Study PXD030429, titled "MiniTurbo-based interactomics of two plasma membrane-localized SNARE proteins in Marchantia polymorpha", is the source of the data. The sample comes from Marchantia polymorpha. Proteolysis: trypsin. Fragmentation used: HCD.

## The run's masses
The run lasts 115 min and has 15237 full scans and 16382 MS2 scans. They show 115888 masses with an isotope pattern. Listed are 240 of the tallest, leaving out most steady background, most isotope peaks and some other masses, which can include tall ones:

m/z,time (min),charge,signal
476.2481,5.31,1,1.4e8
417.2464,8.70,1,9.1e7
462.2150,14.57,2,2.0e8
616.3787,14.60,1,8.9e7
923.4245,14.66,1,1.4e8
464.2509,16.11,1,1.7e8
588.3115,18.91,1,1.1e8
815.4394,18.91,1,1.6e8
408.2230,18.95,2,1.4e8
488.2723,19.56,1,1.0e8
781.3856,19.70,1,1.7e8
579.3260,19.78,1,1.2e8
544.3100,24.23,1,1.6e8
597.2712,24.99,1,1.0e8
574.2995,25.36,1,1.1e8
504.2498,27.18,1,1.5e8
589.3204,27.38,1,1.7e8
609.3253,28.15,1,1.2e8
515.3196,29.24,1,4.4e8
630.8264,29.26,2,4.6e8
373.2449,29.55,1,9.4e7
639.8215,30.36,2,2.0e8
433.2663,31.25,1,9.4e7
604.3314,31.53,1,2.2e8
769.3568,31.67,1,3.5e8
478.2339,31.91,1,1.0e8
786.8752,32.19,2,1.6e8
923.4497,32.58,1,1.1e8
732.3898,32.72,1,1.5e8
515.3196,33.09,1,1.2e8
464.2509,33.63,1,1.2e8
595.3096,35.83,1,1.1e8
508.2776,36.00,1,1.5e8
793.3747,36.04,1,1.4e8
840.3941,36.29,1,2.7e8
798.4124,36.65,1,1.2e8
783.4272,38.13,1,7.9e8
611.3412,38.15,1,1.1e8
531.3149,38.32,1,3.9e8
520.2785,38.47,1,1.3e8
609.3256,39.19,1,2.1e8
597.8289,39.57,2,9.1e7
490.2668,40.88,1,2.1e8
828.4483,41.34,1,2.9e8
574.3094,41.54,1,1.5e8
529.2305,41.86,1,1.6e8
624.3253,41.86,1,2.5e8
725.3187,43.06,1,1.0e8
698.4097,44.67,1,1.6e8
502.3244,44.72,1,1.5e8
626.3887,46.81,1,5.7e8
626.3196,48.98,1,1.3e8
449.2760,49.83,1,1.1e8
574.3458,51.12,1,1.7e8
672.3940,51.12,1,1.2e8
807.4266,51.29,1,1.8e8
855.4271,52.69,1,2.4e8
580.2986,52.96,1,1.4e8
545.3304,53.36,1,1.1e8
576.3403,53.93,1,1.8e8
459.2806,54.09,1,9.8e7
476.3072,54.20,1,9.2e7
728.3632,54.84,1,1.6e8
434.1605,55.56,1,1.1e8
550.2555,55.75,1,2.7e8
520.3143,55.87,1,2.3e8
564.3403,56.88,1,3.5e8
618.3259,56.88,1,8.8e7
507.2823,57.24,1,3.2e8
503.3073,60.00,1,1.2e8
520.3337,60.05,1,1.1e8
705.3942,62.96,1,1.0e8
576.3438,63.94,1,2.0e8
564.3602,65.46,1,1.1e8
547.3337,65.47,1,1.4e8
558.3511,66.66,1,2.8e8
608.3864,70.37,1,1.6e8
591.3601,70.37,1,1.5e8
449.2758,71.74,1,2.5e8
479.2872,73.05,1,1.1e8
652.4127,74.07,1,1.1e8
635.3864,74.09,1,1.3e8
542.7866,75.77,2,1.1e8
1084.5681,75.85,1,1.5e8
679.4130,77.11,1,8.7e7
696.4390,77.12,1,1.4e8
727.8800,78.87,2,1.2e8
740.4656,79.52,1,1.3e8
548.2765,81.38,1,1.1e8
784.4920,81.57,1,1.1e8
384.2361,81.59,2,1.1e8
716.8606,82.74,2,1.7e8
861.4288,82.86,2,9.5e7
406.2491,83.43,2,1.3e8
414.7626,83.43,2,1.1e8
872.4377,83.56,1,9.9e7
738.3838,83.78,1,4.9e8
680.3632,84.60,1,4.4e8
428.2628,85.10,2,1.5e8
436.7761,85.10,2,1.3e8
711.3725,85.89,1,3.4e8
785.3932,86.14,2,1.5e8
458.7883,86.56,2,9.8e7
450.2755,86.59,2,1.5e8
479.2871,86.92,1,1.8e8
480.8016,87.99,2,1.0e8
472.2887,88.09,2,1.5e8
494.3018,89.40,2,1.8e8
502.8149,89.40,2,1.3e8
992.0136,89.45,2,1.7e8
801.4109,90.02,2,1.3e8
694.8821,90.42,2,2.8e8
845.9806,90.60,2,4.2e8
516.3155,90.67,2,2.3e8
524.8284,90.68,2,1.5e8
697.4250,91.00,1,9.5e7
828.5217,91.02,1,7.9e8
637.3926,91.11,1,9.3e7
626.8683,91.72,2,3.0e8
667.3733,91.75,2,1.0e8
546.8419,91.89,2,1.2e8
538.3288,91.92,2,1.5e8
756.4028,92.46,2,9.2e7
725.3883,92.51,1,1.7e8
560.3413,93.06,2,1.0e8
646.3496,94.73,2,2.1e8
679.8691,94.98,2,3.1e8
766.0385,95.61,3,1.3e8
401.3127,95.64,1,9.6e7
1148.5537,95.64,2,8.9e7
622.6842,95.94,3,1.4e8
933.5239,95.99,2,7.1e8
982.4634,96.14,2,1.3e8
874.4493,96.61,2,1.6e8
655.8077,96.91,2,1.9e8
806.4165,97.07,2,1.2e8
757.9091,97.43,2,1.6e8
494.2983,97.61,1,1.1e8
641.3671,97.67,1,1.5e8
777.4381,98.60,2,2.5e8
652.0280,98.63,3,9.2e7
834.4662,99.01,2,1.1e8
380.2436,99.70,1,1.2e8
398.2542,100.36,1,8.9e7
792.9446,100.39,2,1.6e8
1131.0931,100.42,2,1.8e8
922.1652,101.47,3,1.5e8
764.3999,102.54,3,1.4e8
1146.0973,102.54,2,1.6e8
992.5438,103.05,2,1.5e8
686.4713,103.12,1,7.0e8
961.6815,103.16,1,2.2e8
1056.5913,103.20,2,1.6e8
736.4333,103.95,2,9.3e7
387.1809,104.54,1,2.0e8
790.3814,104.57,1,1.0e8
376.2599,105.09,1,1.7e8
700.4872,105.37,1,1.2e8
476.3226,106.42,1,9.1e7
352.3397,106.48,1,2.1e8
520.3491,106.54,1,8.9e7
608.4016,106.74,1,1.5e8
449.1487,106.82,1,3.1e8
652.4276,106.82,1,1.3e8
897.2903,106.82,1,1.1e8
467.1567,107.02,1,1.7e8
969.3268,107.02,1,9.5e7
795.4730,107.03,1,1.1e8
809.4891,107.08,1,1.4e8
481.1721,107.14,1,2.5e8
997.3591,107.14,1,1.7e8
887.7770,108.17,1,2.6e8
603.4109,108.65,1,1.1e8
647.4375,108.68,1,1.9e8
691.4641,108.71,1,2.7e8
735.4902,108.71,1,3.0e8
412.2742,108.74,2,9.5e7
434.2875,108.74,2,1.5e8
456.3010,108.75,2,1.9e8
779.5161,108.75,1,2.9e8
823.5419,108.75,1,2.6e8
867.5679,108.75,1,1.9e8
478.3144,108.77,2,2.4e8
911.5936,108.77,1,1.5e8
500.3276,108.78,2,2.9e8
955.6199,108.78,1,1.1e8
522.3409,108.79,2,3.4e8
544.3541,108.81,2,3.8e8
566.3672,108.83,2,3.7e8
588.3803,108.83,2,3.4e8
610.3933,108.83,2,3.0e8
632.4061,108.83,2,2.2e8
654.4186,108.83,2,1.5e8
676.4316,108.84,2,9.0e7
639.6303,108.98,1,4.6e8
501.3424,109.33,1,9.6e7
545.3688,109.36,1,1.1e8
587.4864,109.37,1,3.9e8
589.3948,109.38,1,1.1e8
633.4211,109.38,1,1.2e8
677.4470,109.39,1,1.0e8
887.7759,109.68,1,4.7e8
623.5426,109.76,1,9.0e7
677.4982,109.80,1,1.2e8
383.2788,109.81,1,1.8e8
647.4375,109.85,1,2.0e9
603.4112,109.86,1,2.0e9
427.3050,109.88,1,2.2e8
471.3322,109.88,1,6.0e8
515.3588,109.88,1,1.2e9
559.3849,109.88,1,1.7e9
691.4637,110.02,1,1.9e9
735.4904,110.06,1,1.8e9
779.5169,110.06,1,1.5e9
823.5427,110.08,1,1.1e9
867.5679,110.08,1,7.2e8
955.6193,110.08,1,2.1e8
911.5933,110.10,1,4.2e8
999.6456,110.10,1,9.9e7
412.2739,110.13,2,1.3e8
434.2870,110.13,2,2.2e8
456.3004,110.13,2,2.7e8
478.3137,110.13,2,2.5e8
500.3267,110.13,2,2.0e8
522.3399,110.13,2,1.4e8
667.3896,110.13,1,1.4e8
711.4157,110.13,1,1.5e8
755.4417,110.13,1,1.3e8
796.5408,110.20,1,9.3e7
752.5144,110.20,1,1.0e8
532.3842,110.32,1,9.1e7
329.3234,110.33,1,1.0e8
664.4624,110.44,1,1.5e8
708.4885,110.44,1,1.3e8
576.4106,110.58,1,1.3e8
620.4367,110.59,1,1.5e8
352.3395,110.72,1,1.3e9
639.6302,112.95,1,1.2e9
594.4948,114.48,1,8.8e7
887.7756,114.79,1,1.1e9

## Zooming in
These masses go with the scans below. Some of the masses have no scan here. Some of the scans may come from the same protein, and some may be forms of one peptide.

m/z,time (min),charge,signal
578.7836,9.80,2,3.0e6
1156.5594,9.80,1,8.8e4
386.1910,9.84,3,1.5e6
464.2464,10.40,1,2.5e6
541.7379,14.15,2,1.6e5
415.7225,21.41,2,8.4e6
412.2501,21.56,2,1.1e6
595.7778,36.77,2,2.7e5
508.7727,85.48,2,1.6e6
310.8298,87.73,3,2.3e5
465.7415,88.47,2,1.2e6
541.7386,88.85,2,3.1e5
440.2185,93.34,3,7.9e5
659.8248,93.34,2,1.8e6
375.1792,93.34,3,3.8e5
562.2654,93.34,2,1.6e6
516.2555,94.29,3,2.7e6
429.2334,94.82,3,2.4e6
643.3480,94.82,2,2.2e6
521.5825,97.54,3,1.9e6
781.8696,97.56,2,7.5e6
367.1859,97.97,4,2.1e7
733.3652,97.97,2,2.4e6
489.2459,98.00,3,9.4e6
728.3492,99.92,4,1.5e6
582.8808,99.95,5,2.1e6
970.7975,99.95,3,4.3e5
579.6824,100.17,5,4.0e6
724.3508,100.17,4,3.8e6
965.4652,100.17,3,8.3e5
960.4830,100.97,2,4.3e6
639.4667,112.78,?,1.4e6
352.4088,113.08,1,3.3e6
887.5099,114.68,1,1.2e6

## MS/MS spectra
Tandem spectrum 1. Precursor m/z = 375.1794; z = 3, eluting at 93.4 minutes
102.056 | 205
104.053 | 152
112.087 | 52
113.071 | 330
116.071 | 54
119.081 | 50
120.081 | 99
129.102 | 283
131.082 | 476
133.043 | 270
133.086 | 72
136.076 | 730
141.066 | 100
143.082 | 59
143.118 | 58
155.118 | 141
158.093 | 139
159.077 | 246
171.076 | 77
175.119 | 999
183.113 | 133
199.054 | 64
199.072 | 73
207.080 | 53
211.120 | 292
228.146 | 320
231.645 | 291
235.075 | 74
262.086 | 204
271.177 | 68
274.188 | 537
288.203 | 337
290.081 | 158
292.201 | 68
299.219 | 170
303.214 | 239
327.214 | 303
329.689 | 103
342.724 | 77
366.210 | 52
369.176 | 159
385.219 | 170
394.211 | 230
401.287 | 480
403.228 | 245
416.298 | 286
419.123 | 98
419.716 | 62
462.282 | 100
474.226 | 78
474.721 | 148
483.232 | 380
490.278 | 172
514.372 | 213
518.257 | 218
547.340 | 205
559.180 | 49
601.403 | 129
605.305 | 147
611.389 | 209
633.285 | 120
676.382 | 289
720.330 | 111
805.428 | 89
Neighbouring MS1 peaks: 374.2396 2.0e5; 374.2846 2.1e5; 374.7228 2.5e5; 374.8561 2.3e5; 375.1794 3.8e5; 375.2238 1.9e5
Marked peaks:
y(1) 175.119
y(2) 303.214
y(3) 416.298
y(4) 547.340
y(5) 676.382
y(6) 805.428
y(7)++ 483.232
b(2) 159.077
y(1)-NH3 158.093
y(5)-H2O++ 329.689
y(6)-H2O++ 394.211
y(7)-H2O++ 474.226
y(7)-NH3++ 474.721
b(2)-H2O 141.066
b(5)-H2O 559.180
a(2) 131.082
prec-H2O+++ 369.176
internal-C(cam)EE 419.123
immonium E 102.056
immonium M 104.053
immonium R-NH3 112.087
immonium C(cam) 133.043
What it could be:
1. GTC(cam)EEMLKR - 99%

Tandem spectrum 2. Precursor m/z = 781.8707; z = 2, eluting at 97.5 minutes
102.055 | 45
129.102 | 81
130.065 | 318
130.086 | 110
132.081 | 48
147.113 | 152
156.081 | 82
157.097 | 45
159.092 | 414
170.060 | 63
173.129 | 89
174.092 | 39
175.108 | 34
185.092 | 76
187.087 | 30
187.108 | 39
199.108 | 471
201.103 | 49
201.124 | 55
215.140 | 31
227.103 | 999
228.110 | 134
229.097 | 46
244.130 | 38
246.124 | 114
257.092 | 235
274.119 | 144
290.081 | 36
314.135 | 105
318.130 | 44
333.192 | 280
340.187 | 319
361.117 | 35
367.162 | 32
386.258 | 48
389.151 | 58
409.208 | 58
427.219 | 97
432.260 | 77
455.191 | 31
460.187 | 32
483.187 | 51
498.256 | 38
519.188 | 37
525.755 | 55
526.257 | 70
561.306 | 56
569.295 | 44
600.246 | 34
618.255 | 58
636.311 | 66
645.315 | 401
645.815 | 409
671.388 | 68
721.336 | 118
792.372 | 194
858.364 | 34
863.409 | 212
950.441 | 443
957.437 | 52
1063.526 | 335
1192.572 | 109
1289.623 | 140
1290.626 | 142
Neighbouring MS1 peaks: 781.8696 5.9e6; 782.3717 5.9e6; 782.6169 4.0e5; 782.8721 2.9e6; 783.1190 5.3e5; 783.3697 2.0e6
Marked peaks:
y(1) 147.113
y(2) 333.192
y(3) 432.260
y(4) 561.306
y(5) 721.336
y(6) 792.372
y(7) 863.409
y(8) 950.441
y(9) 1063.526
y(10) 1192.572
y(11) 1289.623
y(11)++ 645.315
b(2) 274.119
y(1)-H2O 129.102
y(1)-NH3 130.086
y(11)-H2O++ 636.311
a(2) 246.124
internal-SP-CO 157.097
internal-LS-CO 173.129
internal-SP 185.092
internal-PE-CO 199.108
internal-LS 201.124
internal-PE 227.103
internal-C(cam)E 290.081
internal-SPE 314.135
internal-PEL 340.187
internal-AC(cam)E 361.117
internal-C(cam)EV 389.151
internal-SPEL 427.219
internal-AC(cam)EV 460.187
internal-PELSA 498.256
internal-PELSAA 569.295
immonium E 102.055
immonium W 159.092
y(11)++ isotope 645.815
y(11) isotope 1290.626
What it could be:
1. WSPELSAAC(cam)EVWK - 99%

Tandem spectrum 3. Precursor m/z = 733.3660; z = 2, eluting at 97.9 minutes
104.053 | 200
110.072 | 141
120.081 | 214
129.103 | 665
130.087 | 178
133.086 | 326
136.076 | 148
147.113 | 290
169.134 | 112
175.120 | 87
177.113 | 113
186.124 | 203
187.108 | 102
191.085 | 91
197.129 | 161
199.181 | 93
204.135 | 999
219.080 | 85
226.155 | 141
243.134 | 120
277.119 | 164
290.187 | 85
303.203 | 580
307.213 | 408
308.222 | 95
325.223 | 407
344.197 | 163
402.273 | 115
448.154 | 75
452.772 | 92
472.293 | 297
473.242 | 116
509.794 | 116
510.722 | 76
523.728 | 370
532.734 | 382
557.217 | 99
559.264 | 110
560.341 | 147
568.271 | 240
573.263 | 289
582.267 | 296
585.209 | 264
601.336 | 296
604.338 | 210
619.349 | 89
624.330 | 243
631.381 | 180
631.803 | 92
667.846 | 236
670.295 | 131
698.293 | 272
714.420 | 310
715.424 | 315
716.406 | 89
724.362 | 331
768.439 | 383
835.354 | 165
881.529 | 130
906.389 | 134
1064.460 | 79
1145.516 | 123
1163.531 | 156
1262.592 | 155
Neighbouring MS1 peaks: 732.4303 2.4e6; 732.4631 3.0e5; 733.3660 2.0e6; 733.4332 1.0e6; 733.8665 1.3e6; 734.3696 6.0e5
Marked peaks:
y(1) 147.113
y(2) 204.135
y(3) 303.203
y(4) 402.273
y(6) 560.341
y(7) 631.381
y(8) 768.439
y(9) 881.529
y(10)++ 509.794
y(13)++ 624.330
y(14)++ 667.846
b(2) 219.080
b(5) 448.154
b(6) 585.209
b(7) 698.293
b(8) 835.354
b(9) 906.389
b(11) 1064.460
b(11)++ 532.734
b(12) 1163.531
b(12)++ 582.267
b(13) 1262.592
b(13)++ 631.803
y(1)-H2O 129.103
y(1)-NH3 130.087
y(2)-H2O 186.124
y(2)-NH3 187.108
b(11)-H2O++ 523.728
b(12)-H2O 1145.516
b(12)-H2O++ 573.263
a(2) 191.085
a(6) 557.217
a(7) 670.295
prec-H2O++ 724.362
immonium M 104.053
immonium H 110.072
What it could be:
1. MSGGDHIHAGTVVGK - 99%

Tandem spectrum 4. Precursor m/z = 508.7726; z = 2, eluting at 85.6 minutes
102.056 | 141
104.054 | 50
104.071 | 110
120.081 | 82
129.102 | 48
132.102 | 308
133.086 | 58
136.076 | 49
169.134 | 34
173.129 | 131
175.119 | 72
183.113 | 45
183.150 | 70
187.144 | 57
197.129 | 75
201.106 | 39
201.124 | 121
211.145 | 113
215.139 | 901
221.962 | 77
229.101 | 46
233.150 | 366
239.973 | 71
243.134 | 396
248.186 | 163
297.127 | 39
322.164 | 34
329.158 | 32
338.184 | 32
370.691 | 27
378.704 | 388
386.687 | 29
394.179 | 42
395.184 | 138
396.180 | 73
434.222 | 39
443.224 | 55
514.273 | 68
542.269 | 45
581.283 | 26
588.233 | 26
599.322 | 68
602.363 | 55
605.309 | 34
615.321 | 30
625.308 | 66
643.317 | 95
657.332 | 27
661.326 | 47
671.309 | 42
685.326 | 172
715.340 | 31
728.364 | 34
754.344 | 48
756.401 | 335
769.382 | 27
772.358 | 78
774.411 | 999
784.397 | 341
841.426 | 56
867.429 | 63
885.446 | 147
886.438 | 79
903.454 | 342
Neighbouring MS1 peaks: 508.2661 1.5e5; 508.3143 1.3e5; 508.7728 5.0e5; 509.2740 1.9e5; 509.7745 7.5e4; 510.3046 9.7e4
Marked peaks:
y(1) 132.102
y(2) 233.150
y(5) 602.363
y(7) 774.411
y(8) 903.454
b(2) 243.134
b(6) 685.326
b(7) 784.397
b(8) 885.446
b(8)++ 443.224
y(7)-H2O 756.401
y(7)-H2O++ 378.704
b(8)-H2O 867.429
b(8)-H2O++ 434.222
a(2) 215.139
a(6) 657.332
internal-VT-CO 173.129
internal-VT-H2O 183.113
internal-VT 201.124
internal-GDR 329.158
immonium E 102.056
What it could be:
1. LEGDRNVTL - 99%

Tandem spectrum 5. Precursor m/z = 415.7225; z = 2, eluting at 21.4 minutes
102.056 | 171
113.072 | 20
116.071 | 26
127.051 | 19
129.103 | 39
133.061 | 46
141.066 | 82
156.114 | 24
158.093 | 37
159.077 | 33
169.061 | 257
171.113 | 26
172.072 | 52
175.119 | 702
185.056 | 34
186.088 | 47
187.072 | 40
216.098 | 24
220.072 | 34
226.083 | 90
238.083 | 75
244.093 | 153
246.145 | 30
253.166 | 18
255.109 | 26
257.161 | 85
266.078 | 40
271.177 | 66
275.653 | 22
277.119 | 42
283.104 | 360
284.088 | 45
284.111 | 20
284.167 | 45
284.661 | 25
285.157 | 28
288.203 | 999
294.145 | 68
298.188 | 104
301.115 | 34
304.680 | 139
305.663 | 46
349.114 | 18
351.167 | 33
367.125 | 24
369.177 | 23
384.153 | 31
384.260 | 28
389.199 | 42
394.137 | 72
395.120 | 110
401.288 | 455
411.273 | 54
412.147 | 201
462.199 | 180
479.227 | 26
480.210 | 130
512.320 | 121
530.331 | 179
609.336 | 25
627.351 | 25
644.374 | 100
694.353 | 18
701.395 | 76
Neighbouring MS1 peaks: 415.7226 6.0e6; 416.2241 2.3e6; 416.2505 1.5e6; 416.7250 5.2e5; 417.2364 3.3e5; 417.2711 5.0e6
Marked peaks:
y(1) 175.119
y(2) 288.203
y(3) 401.288
y(4) 530.331
y(5) 644.374
y(6) 701.395
b(2) 187.072
b(3) 301.115
y(1)-NH3 158.093
y(2)-NH3 271.177
y(3)-NH3 384.260
y(4)-H2O 512.320
y(5)-NH3 627.351
b(2)-H2O 169.061
b(3)-H2O 283.104
b(3)-NH3 284.088
b(4)-H2O 412.147
a(1) 102.056
a(2) 159.077
internal-GN 172.072
internal-NE-CO 216.098
internal-NE-H2O 226.083
internal-NE 244.093
What it could be:
1. EGNEIIR - 99%

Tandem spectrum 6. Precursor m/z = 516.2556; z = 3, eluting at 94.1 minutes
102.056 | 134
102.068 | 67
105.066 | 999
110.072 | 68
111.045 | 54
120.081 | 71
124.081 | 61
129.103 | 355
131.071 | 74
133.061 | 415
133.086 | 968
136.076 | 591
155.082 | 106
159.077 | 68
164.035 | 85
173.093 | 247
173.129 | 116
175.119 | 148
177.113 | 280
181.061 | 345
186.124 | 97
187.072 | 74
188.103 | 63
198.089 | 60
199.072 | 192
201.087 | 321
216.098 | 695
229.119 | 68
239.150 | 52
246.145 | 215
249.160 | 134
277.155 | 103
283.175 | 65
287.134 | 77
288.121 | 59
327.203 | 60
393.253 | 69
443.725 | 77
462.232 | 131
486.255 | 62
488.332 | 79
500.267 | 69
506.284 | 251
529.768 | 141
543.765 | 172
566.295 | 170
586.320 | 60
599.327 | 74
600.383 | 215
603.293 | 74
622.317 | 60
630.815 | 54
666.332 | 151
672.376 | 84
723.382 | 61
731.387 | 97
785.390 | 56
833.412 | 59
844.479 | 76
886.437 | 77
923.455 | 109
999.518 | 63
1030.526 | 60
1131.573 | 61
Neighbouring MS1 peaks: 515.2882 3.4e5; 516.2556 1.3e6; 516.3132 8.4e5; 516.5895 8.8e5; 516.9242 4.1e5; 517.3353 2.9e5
Marked peaks:
y(1) 133.061
y(2) 246.145
y(5) 603.293
y(6) 731.387
y(7) 844.479
y(9) 1030.526
y(10) 1131.573
y(10)++ 566.295
y(11)++ 630.815
y(12)++ 666.332
b(2) 216.098
b(3) 287.134
y(2)-NH3 229.119
b(2)-H2O 198.089
b(2)-NH3 199.072
a(2) 188.103
internal-ETG 288.121
immonium E 102.056
immonium H 110.072
immonium Y 136.076
What it could be:
1. SQAETGEIKGHYLN - 99%

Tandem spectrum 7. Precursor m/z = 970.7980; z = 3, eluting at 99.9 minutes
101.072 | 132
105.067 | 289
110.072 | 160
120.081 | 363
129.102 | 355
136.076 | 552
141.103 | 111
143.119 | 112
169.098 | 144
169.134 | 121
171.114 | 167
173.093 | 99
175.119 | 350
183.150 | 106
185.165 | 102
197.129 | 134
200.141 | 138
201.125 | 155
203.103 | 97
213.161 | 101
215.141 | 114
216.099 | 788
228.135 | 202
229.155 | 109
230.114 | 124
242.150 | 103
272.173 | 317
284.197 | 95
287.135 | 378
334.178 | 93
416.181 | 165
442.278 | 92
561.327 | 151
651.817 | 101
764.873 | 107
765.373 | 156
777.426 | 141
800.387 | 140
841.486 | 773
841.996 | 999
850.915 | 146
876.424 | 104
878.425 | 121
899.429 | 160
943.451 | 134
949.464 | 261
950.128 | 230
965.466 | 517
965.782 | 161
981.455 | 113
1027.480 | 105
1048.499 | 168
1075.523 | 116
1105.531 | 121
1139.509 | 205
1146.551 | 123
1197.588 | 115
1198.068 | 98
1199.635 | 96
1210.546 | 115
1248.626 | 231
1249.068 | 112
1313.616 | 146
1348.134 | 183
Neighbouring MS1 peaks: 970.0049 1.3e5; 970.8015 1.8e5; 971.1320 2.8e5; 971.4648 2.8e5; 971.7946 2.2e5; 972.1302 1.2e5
Against scan 6, the neutral mass is about 1363.63 Da heavier. Recurring here: scan 6's b(2) and b(3). Moved by the same mass, divided by the ion's charge: that scan's y(12)++ to 1348.134 (y(24)++ here).
Marked peaks:
y(1) 175.119
y(7) 981.455
y(9) 1139.509
y(10) 1210.546
y(21)++ 1197.588
y(24)++ 1348.134
b(2) 216.099
b(3) 287.135
b(4) 416.181
b(14)++ 764.873
b(15)++ 800.387
b(16)++ 850.915
b(19)++ 965.466
y(3)-NH3++ 200.141
y(9)-CH4SO 1075.523
y(10)-CH4SO 1146.551
prec-CH4SO+++ 949.464
internal-TAG 230.114
immonium Q 101.072
immonium H 110.072
immonium Y 136.076
b(14)++ isotope 765.373
What it could be:
1. SQAETGEIKGHYLNATAGTC(cam)EEM(ox)LKR - 90%

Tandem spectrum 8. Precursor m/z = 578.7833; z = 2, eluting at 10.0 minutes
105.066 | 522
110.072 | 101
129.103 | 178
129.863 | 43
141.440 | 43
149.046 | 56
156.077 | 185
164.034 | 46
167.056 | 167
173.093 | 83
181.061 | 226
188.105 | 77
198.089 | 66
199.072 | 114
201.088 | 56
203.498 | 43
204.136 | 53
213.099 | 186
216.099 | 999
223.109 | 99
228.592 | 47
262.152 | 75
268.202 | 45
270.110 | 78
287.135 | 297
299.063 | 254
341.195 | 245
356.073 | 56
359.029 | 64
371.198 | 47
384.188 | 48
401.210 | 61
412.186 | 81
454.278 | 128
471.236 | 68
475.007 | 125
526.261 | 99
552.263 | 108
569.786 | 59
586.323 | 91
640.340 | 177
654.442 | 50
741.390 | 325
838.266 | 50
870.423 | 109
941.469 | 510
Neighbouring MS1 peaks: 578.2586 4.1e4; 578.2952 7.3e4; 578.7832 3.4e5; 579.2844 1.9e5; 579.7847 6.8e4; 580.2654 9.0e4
Compared with scan 6, this peptide measures about 390.19 Da lighter. The peaks in common include scan 6's b(2) and b(3). Shifted by that mass: that scan's y(5) to 213.099 (y(2) here), y(6) to 341.195 (y(3) here), y(7) to 454.278 (y(4) here), y(9) to 640.340 (y(6) here), y(10) to 741.390 (y(7) here).
Marked peaks:
y(1) 156.077
y(2) 213.099
y(3) 341.195
y(4) 454.278
y(6) 640.340
y(7) 741.390
y(7)++ 371.198
y(8) 870.423
y(9) 941.469
y(9)++ 471.236
b(2) 216.099
b(3) 287.135
y(10)-H2O++ 526.261
b(2)-H2O 198.089
b(2)-NH3 199.072
b(3)-NH3 270.110
a(2) 188.105
prec-H2O++ 569.786
internal-AE-CO 173.093
internal-AE 201.088
immonium H 110.072
What it could be:
1. SQAETGEIKGH - 99%

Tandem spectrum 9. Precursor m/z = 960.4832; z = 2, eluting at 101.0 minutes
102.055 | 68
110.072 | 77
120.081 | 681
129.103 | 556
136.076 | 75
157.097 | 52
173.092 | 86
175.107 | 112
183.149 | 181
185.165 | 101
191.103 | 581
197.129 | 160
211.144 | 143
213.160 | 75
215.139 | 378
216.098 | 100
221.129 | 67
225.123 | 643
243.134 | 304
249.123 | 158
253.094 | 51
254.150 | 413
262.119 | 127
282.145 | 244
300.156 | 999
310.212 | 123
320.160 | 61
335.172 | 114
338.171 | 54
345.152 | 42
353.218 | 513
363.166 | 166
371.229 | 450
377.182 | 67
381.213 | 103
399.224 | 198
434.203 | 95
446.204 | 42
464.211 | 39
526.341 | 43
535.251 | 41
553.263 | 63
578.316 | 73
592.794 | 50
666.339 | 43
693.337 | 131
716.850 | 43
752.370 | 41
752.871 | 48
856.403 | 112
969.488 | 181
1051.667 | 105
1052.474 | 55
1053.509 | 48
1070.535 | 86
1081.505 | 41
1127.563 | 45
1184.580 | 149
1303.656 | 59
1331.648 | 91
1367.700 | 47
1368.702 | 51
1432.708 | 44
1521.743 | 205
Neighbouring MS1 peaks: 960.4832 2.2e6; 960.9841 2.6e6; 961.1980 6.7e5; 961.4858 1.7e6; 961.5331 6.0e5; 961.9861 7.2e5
Marked peaks:
y(2) 191.103
y(3) 338.171
y(6) 553.263
y(7) 666.339
y(10) 1081.505
y(14) 1521.743
b(2) 243.134
b(3) 300.156
b(4) 399.224
b(12) 1367.700
y(2)-H2O 173.092
y(3)-H2O 320.160
y(4)-H2O 377.182
y(5)-H2O 434.203
y(6)-H2O 535.251
y(14)-H2O++ 752.370
b(2)-H2O 225.123
b(3)-H2O 282.145
b(4)-H2O 381.213
a(1) 102.055
a(2) 215.139
a(4) 371.229
internal-GV-CO 129.103
internal-GV 157.097
internal-PI-CO 183.149
internal-IV-CO 185.165
internal-VP 197.129
internal-PI 211.144
internal-IV 213.160
internal-TGG 216.098
internal-FT-CO 221.129
internal-FT 249.123
internal-HD 253.094
internal-GVP 254.150
internal-GGF 262.119
internal-VPI 310.212
internal-TGGF 363.166
internal-PIVMH 578.316
internal-PIVMHD 693.337
immonium H 110.072
immonium F 120.081
immonium Y 136.076
y(14)-H2O++ isotope 752.871
b(12) isotope 1368.702
What it could be:
1. ELGVPIVMHDYLTGGFTA - 90%

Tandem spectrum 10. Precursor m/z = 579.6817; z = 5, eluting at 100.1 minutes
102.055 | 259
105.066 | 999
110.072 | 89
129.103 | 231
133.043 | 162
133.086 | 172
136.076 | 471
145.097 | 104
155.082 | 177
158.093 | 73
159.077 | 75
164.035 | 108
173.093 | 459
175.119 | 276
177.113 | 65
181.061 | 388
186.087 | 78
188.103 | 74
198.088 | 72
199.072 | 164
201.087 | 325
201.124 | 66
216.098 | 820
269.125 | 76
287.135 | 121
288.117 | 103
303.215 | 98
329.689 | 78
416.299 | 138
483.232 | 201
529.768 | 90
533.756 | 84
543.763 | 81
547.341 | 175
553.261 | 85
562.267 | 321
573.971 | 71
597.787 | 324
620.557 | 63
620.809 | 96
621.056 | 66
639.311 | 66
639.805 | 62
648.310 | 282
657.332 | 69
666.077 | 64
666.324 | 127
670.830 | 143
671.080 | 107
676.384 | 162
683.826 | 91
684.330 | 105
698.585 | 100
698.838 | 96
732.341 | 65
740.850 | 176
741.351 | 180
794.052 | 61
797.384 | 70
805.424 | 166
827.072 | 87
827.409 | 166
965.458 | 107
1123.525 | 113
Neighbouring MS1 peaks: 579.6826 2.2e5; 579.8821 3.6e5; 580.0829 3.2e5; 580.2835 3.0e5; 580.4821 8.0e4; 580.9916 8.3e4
Against scan 7, this peptide measures about 16.00 Da lighter. Shared peaks include that scan's b(2), b(3) and y(1). Moved by the same mass: scan 7's y(7) to 965.458, y(9) to 1123.525.
Marked peaks:
y(1) 175.119
y(2) 303.215
y(3) 416.299
y(4) 547.341
y(5) 676.384
y(6) 805.424
y(7) 965.458
y(7)++ 483.232
y(8)++ 533.756
y(9) 1123.525
y(9)++ 562.267
y(10)++ 597.787
y(11)++ 648.310
y(12)++ 683.826
y(13)++ 740.850
y(14)++ 797.384
y(22)+++ 827.072
b(2) 216.098
b(3) 287.135
y(1)-NH3 158.093
y(5)-H2O++ 329.689
y(9)-H2O++ 553.261
y(11)-H2O++ 639.311
y(13)-NH3++ 732.341
b(2)-H2O 198.088
b(2)-NH3 199.072
b(3)-H2O 269.125
a(2) 188.103
internal-AT-CO 145.097
internal-AT-H2O 155.082
internal-TG 159.077
internal-AT 173.093
internal-NA 186.087
internal-AE 201.087
internal-ETG 288.117
immonium E 102.055
immonium H 110.072
immonium C(cam) 133.043
immonium Y 136.076
y(12)++ isotope 684.330
y(13)++ isotope 741.351
y(22)+++ isotope 827.409
What it could be:
1. SQAETGEIKGHYLNATAGTC(cam)EEMLKR - 99%

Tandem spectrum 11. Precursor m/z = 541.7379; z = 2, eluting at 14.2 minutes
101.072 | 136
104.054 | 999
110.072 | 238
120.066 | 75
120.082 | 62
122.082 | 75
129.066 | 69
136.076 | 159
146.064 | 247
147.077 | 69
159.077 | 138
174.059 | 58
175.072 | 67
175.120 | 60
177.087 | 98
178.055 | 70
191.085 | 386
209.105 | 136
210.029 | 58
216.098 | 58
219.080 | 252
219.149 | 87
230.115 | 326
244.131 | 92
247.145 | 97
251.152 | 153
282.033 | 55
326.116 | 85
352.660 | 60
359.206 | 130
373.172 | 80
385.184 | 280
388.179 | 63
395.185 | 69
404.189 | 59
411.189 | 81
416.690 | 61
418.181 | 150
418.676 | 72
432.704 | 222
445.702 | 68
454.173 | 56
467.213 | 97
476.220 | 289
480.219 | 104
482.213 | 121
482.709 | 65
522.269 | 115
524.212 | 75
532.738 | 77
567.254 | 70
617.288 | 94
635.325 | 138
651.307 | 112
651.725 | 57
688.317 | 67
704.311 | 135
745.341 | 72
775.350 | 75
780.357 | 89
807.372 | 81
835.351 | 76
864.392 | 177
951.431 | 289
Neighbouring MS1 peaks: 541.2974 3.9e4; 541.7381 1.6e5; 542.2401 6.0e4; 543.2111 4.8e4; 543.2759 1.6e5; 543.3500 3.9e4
Relative to scan 3, this peptide measures about 383.26 Da lighter. Recurring here: that scan's b(2) and b(8). Shifted by that mass, divided by the ion's charge: scan 3's y(6) to 177.087 (y(2) here), y(8) to 385.184 (y(4) here), y(13)++ to 432.704 (y(9)++ here), y(14)++ to 476.220 (y(10)++ here).
Marked peaks:
y(1) 120.066
y(2) 177.087
y(4) 385.184
y(6) 635.325
y(8) 807.372
y(8)++ 404.189
y(9) 864.392
y(9)++ 432.704
y(10) 951.431
y(10)++ 476.220
b(2) 219.080
b(8) 835.351
b(8)++ 418.181
b(10)++ 482.213
y(2)-H2O 159.077
y(3)-H2O 230.115
y(8)-H2O++ 395.185
y(10)-H2O++ 467.213
a(2) 191.085
prec-H2O++ 532.738
internal-AG-CO 101.072
internal-AG 129.066
internal-HA 209.105
internal-HI 251.152
immonium M 104.054
immonium H 110.072
What it could be:
1. MSGGDHIHAGT - 99%

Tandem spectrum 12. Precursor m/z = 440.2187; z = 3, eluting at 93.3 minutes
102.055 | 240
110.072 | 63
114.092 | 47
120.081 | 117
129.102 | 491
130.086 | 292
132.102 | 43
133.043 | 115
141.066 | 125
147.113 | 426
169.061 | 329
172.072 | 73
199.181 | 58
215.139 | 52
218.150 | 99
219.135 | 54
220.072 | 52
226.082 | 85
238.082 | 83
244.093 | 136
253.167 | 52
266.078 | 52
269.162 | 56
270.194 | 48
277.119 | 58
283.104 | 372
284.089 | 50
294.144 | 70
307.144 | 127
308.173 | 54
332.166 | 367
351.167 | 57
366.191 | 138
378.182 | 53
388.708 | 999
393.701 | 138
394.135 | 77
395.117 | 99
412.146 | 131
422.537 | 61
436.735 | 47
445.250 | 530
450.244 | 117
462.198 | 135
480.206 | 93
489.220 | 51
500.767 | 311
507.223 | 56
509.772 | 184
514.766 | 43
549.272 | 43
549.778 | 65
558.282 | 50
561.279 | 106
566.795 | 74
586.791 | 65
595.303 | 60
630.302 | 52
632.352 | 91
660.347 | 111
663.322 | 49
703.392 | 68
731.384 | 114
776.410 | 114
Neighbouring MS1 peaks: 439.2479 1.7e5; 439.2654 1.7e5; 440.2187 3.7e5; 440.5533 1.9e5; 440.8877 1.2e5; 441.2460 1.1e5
Marked peaks:
y(1) 147.113
y(2) 307.144
y(3) 378.182
y(4) 507.223
y(5) 663.322
y(5)++ 332.166
y(6) 776.410
y(6)++ 388.708
y(7)++ 445.250
y(8)++ 509.772
y(9)++ 566.795
y(10)++ 595.303
y(1)-H2O 129.102
y(1)-NH3 130.086
y(7)-NH3++ 436.735
y(8)-H2O++ 500.767
y(9)-NH3++ 558.282
y(10)-NH3++ 586.791
b(2)-H2O 169.061
b(3)-H2O 283.104
b(3)-NH3 284.089
b(4)-H2O 412.146
a(1) 102.055
internal-GN 172.072
internal-NE-H2O 226.082
internal-NE 244.093
internal-IR 270.194
immonium C(cam) 133.043
What it could be:
1. EGNEIIREAC(cam)K - 99%

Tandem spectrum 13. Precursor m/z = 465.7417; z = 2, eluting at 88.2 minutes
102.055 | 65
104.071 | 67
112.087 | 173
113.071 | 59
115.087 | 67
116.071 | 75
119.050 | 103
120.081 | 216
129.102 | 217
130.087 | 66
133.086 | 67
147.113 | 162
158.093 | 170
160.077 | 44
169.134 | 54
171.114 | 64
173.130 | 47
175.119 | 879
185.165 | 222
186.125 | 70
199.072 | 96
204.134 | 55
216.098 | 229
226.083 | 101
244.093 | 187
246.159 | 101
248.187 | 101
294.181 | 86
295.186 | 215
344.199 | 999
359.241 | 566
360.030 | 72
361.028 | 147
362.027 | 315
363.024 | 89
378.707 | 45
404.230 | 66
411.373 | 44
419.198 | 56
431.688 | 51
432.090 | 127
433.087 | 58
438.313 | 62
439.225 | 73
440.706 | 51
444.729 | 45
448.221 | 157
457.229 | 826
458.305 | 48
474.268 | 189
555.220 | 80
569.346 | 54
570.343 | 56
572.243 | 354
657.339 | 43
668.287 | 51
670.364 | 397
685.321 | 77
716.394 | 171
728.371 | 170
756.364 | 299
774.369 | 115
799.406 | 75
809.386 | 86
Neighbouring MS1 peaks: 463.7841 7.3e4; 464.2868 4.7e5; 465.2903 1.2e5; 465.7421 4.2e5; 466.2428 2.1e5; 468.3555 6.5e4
Marked peaks:
y(1) 175.119
y(2) 246.159
y(3) 359.241
y(4) 474.268
y(6)++ 344.199
b(2) 244.093
b(5) 572.243
b(6) 685.321
b(7) 756.364
y(1)-NH3 158.093
y(6)-NH3 670.364
y(7)-NH3 799.406
b(2)-H2O 226.083
b(5)-NH3 555.220
a(2) 216.098
a(7) 728.371
prec-NH3++ 457.229
immonium E 102.055
immonium R-NH3 112.087
What it could be:
1. NEGRDLAR - 95%

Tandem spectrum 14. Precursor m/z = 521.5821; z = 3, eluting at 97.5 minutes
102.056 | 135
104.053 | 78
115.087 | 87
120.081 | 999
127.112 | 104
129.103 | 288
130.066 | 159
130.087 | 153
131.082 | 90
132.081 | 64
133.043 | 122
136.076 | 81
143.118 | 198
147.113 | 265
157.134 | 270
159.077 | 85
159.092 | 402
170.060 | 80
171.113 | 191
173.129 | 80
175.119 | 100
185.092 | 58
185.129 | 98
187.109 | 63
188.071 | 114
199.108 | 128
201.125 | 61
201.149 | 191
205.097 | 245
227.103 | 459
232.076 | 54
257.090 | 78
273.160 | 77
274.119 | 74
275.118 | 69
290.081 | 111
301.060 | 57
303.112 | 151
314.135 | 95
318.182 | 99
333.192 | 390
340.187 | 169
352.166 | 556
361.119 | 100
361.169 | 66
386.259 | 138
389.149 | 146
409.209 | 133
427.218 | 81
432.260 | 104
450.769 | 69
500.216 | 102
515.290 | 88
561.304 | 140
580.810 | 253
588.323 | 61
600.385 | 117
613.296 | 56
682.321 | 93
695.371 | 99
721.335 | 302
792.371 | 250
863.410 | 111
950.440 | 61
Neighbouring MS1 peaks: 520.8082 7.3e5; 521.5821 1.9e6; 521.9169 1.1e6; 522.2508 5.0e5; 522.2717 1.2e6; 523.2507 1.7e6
The same neutral mass as scan 2, at another charge and at about the same time. The peaks in common include scan 2's y(1), y(2), y(3), y(4), y(5), y(6), y(7) and y(8).
Marked peaks:
y(1) 147.113
y(2) 333.192
y(3) 432.260
y(4) 561.304
y(5) 721.335
y(5)++ 361.169
y(6) 792.371
y(7) 863.410
y(8) 950.440
b(2) 274.119
b(4) 500.216
b(5) 613.296
y(1)-H2O 129.103
y(1)-NH3 130.087
y(5)-H2O++ 352.166
b(6)-H2O 682.321
internal-AAC(cam) 303.112
internal-SPE 314.135
internal-PEL 340.187
internal-AC(cam)E 361.119
internal-C(cam)EV 389.149
internal-SPEL 427.218
immonium E 102.056
immonium C(cam) 133.043
immonium W 159.092
What it could be:
1. WSPELSAAC(cam)EVWK - 99%

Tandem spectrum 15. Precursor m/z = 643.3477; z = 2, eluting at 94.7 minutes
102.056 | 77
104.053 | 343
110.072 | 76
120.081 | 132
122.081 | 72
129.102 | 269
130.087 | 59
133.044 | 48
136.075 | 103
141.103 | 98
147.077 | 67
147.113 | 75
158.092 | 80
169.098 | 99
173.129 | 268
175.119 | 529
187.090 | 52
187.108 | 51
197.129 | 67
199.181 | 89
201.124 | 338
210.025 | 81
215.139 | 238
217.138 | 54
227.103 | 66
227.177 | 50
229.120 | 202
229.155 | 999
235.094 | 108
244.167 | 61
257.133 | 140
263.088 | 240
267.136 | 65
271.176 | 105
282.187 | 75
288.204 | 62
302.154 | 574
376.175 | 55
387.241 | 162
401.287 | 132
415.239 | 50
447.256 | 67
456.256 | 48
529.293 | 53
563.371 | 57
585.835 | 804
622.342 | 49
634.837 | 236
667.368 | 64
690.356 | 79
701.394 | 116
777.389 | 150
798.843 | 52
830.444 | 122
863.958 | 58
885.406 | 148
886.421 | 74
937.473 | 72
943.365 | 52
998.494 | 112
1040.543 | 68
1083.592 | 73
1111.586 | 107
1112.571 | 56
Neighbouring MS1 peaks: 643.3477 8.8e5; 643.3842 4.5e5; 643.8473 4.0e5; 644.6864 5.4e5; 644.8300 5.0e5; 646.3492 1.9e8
Against scan 5, this peptide measures about 455.25 Da heavier. Shared peaks include that scan's y(1), y(2), y(3) and y(6).
Marked peaks:
y(1) 175.119
y(2) 288.204
y(3) 401.287
y(6) 701.394
y(7) 830.444
y(9)++ 529.293
y(10)++ 585.835
b(2) 229.120
b(4) 456.256
b(8) 885.406
b(9) 998.494
b(10) 1111.586
y(1)-NH3 158.092
y(2)-NH3 271.176
y(9)-NH3 1040.543
a(2) 201.124
prec-NH3++ 634.837
immonium E 102.056
What it could be:
1. DLAREGNEIIR - 99%

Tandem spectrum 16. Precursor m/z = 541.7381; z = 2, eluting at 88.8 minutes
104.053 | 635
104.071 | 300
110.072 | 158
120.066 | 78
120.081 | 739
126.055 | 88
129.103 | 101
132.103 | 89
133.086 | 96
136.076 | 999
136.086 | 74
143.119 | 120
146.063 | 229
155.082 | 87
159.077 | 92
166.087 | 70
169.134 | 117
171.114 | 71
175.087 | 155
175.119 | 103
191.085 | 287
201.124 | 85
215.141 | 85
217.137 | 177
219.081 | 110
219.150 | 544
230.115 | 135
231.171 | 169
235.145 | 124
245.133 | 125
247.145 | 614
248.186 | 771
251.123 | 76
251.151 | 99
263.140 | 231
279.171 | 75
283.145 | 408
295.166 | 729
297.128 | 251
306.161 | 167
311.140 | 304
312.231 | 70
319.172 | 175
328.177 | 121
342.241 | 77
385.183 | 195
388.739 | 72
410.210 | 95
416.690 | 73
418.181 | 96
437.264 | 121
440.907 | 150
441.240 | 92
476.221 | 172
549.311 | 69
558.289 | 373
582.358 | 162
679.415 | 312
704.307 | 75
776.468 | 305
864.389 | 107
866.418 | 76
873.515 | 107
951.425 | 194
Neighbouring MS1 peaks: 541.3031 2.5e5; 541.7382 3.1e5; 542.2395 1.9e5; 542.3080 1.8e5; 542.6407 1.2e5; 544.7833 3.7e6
The same precursor as scan 11, but 75 min later. Shared peaks include that scan's b(2), b(8)++, y(1), y(4), y(9), y(10) and y(10)++.
Marked peaks:
y(1) 120.066
y(4) 385.183
y(9) 864.389
y(10) 951.425
y(10)++ 476.221
b(2) 219.081
b(8)++ 418.181
y(2)-H2O 159.077
y(3)-H2O 230.115
a(2) 191.085
immonium M 104.053
immonium H 110.072
What it could be:
1. MSGGDHIHAGT - 55%

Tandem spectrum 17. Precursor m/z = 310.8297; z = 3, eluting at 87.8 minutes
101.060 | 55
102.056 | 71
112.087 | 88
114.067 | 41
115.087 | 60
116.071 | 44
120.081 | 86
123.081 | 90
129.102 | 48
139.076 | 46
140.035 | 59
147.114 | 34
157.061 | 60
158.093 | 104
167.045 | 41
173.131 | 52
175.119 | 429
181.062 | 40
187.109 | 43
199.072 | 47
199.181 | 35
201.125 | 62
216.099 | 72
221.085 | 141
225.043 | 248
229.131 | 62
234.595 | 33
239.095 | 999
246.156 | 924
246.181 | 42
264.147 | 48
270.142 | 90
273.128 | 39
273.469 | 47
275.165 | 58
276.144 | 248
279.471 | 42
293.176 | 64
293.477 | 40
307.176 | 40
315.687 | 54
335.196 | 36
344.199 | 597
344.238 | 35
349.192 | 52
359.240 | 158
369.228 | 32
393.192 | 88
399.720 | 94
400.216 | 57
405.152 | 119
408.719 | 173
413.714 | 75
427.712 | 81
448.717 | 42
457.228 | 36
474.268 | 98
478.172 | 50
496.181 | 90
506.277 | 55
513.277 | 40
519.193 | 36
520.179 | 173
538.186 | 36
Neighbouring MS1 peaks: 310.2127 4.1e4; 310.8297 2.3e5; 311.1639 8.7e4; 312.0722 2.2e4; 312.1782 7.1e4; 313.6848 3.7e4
The same neutral mass as scan 13, at another charge and at about the same time. The peaks in common include scan 13's y(1), y(2), y(3), y(4) and y(6)++.
Marked peaks:
y(1) 175.119
y(2) 246.156
y(3) 359.240
y(4) 474.268
y(5)++ 315.687
y(6)++ 344.199
y(7)++ 408.719
y(1)-NH3 158.093
y(2)-NH3 229.131
y(5)-NH3++ 307.176
y(6)-H2O++ 335.196
y(7)-H2O++ 399.720
a(2) 216.099
immonium E 102.056
immonium R-NH3 112.087
What it could be:
1. NEGRDLAR - 99%

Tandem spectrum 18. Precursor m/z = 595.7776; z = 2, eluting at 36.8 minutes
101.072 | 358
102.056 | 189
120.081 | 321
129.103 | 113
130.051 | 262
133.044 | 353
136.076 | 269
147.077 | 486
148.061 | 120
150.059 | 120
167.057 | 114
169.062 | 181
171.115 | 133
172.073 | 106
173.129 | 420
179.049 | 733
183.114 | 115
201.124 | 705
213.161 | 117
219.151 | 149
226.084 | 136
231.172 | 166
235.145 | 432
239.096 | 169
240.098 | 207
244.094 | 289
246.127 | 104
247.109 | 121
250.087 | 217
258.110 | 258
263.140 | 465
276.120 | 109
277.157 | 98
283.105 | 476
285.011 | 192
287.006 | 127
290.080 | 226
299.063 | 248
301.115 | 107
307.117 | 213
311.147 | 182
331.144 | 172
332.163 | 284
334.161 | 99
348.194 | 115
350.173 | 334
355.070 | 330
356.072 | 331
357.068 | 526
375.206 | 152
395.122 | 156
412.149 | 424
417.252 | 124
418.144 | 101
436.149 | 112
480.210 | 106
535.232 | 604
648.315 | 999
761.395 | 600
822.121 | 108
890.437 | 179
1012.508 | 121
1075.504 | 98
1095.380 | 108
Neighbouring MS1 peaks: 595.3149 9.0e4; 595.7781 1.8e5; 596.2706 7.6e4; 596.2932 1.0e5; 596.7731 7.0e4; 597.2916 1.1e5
Compared with scan 12, the neutral mass is about 128.09 Da lighter. Moved by the same mass: scan 12's y(2) to 179.049 (y(1) here), y(3) to 250.087 (y(2) here), y(5) to 535.232 (y(4) here), y(6) to 648.315 (y(5) here).
Marked peaks:
y(1) 179.049
y(2) 250.087
y(4) 535.232
y(5) 648.315
y(6) 761.395
y(7) 890.437
b(3) 301.115
b(9) 1012.508
b(2)-H2O 169.062
b(3)-H2O 283.105
b(4)-H2O 412.149
a(1) 102.056
immonium C(cam) 133.044
What it could be:
1. EGNEIIREAC(cam) - 99%

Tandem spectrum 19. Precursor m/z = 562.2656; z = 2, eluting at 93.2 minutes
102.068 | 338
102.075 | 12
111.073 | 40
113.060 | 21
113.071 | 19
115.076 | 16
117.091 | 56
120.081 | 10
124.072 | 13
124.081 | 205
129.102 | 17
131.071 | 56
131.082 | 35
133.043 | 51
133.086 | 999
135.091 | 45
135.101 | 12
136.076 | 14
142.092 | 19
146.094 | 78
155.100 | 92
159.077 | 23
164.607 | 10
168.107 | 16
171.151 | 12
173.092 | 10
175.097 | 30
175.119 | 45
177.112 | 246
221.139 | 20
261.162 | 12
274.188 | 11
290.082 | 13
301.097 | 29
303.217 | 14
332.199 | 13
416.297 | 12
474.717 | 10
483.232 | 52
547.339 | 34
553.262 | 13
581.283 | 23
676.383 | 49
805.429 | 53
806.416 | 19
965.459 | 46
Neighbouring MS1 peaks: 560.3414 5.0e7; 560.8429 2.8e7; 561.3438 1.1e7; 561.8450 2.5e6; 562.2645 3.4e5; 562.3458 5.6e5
Same neutral mass as scan 1, in a different charge state and at about the same time. Recurring here: scan 1's b(2), y(1), y(2), y(3), y(4), y(5), y(6) and y(7)++.
Marked peaks:
y(1) 175.119
y(2) 303.217
y(3) 416.297
y(4) 547.339
y(5) 676.383
y(6) 805.429
y(7) 965.459
y(7)++ 483.232
b(2) 159.077
y(7)-NH3++ 474.717
b(3)-H2O 301.097
a(2) 131.082
prec-H2O++ 553.262
immonium C(cam) 133.043
What it could be:
1. GTC(cam)EEMLKR - 90%

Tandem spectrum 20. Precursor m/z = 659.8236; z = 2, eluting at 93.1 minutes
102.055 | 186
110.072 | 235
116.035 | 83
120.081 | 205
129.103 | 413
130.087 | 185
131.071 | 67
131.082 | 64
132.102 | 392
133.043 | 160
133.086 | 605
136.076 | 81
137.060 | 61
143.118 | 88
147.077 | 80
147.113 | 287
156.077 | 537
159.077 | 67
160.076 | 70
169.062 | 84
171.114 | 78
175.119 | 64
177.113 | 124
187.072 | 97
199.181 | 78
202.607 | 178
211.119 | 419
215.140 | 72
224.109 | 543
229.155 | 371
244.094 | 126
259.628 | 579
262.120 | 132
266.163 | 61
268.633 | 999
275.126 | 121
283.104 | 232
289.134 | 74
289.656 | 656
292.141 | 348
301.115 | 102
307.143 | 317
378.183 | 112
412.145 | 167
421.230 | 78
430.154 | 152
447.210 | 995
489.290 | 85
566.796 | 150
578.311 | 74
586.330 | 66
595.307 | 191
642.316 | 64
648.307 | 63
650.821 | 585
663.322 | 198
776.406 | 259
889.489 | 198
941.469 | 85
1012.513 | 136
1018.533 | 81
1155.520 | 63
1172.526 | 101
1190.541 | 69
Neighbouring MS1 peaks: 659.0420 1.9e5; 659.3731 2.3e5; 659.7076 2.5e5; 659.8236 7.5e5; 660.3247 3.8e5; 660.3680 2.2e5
The same neutral mass as scan 12, in a different charge state and at about the same time. Shared peaks include that scan's y(1), y(2), y(3), y(5), y(6), y(9)++ and y(10)++.
Marked peaks:
y(1) 147.113
y(2) 307.143
y(3) 378.183
y(5) 663.322
y(6) 776.406
y(7) 889.489
y(8) 1018.533
y(9)++ 566.796
y(10)++ 595.307
b(2) 187.072
b(3) 301.115
b(4) 430.154
b(8) 941.469
b(9) 1012.513
b(10) 1172.526
y(1)-H2O 129.103
y(1)-NH3 130.087
y(2)-H2O 289.134
b(2)-H2O 169.062
b(3)-H2O 283.104
b(4)-H2O 412.145
b(10)-NH3 1155.520
a(1) 102.055
a(2) 159.077
prec-H2O++ 650.821
immonium C(cam) 133.043
What it could be:
1. EGNEIIREAC(cam)K - 99%

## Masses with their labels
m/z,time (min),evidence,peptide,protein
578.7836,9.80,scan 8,SQAETGEIKGH,rbcL
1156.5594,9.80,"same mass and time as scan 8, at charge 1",SQAETGEIKGH,rbcL
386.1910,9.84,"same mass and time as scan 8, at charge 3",SQAETGEIKGH,rbcL
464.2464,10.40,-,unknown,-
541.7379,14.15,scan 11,MSGGDHIHAGT,rbcL
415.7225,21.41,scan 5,EGNEIIR,rbcL
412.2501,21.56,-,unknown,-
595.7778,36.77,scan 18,EGNEIIREAC(cam),rbcL
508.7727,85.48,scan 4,LEGDRNVTL,rbcL
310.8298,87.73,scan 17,NEGRDLAR,rbcL
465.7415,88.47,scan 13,NEGRDLAR,rbcL
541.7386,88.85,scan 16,MSGGDHIHAGT (uncertain),"rbcL, if the peptide is right"
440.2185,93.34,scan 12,EGNEIIREAC(cam)K,rbcL
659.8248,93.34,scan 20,EGNEIIREAC(cam)K,rbcL
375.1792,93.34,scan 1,GTC(cam)EEMLKR,rbcL
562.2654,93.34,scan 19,GTC(cam)EEMLKR,rbcL
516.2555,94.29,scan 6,SQAETGEIKGHYLN,rbcL
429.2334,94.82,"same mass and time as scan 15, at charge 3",DLAREGNEIIR,rbcL
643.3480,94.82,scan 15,DLAREGNEIIR,rbcL
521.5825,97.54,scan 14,WSPELSAAC(cam)EVWK,rbcL
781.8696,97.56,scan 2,WSPELSAAC(cam)EVWK,rbcL
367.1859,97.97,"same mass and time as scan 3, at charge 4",MSGGDHIHAGTVVGK,rbcL
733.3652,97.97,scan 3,MSGGDHIHAGTVVGK,rbcL
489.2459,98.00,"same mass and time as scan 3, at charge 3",MSGGDHIHAGTVVGK,rbcL
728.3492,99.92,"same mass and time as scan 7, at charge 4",SQAETGEIKGHYLNATAGTC(cam)EEM(ox)LKR,rbcL
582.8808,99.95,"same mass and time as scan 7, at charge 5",SQAETGEIKGHYLNATAGTC(cam)EEM(ox)LKR,rbcL
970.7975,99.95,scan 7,SQAETGEIKGHYLNATAGTC(cam)EEM(ox)LKR,rbcL
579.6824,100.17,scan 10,SQAETGEIKGHYLNATAGTC(cam)EEMLKR,rbcL
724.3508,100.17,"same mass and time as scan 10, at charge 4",SQAETGEIKGHYLNATAGTC(cam)EEMLKR,rbcL
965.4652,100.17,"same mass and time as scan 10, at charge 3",SQAETGEIKGHYLNATAGTC(cam)EEMLKR,rbcL
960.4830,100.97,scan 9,ELGVPIVMHDYLTGGFTA,rbcL
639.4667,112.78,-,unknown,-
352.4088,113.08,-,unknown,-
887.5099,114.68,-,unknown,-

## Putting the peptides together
- Scans 1, 2, 3, 4, 5, 6, 7, 8, 9, 10, 11, 12, 13, 14, 15, 17, 18, 19 and 20: 14 peptides of Ribulose bisphosphate carboxylase large chain (rbcL, X2KVH6). These scans cover residues 228-253, 259-276, 320-343 and 432-463 of its 475 residues. Scan 16 may belong here too.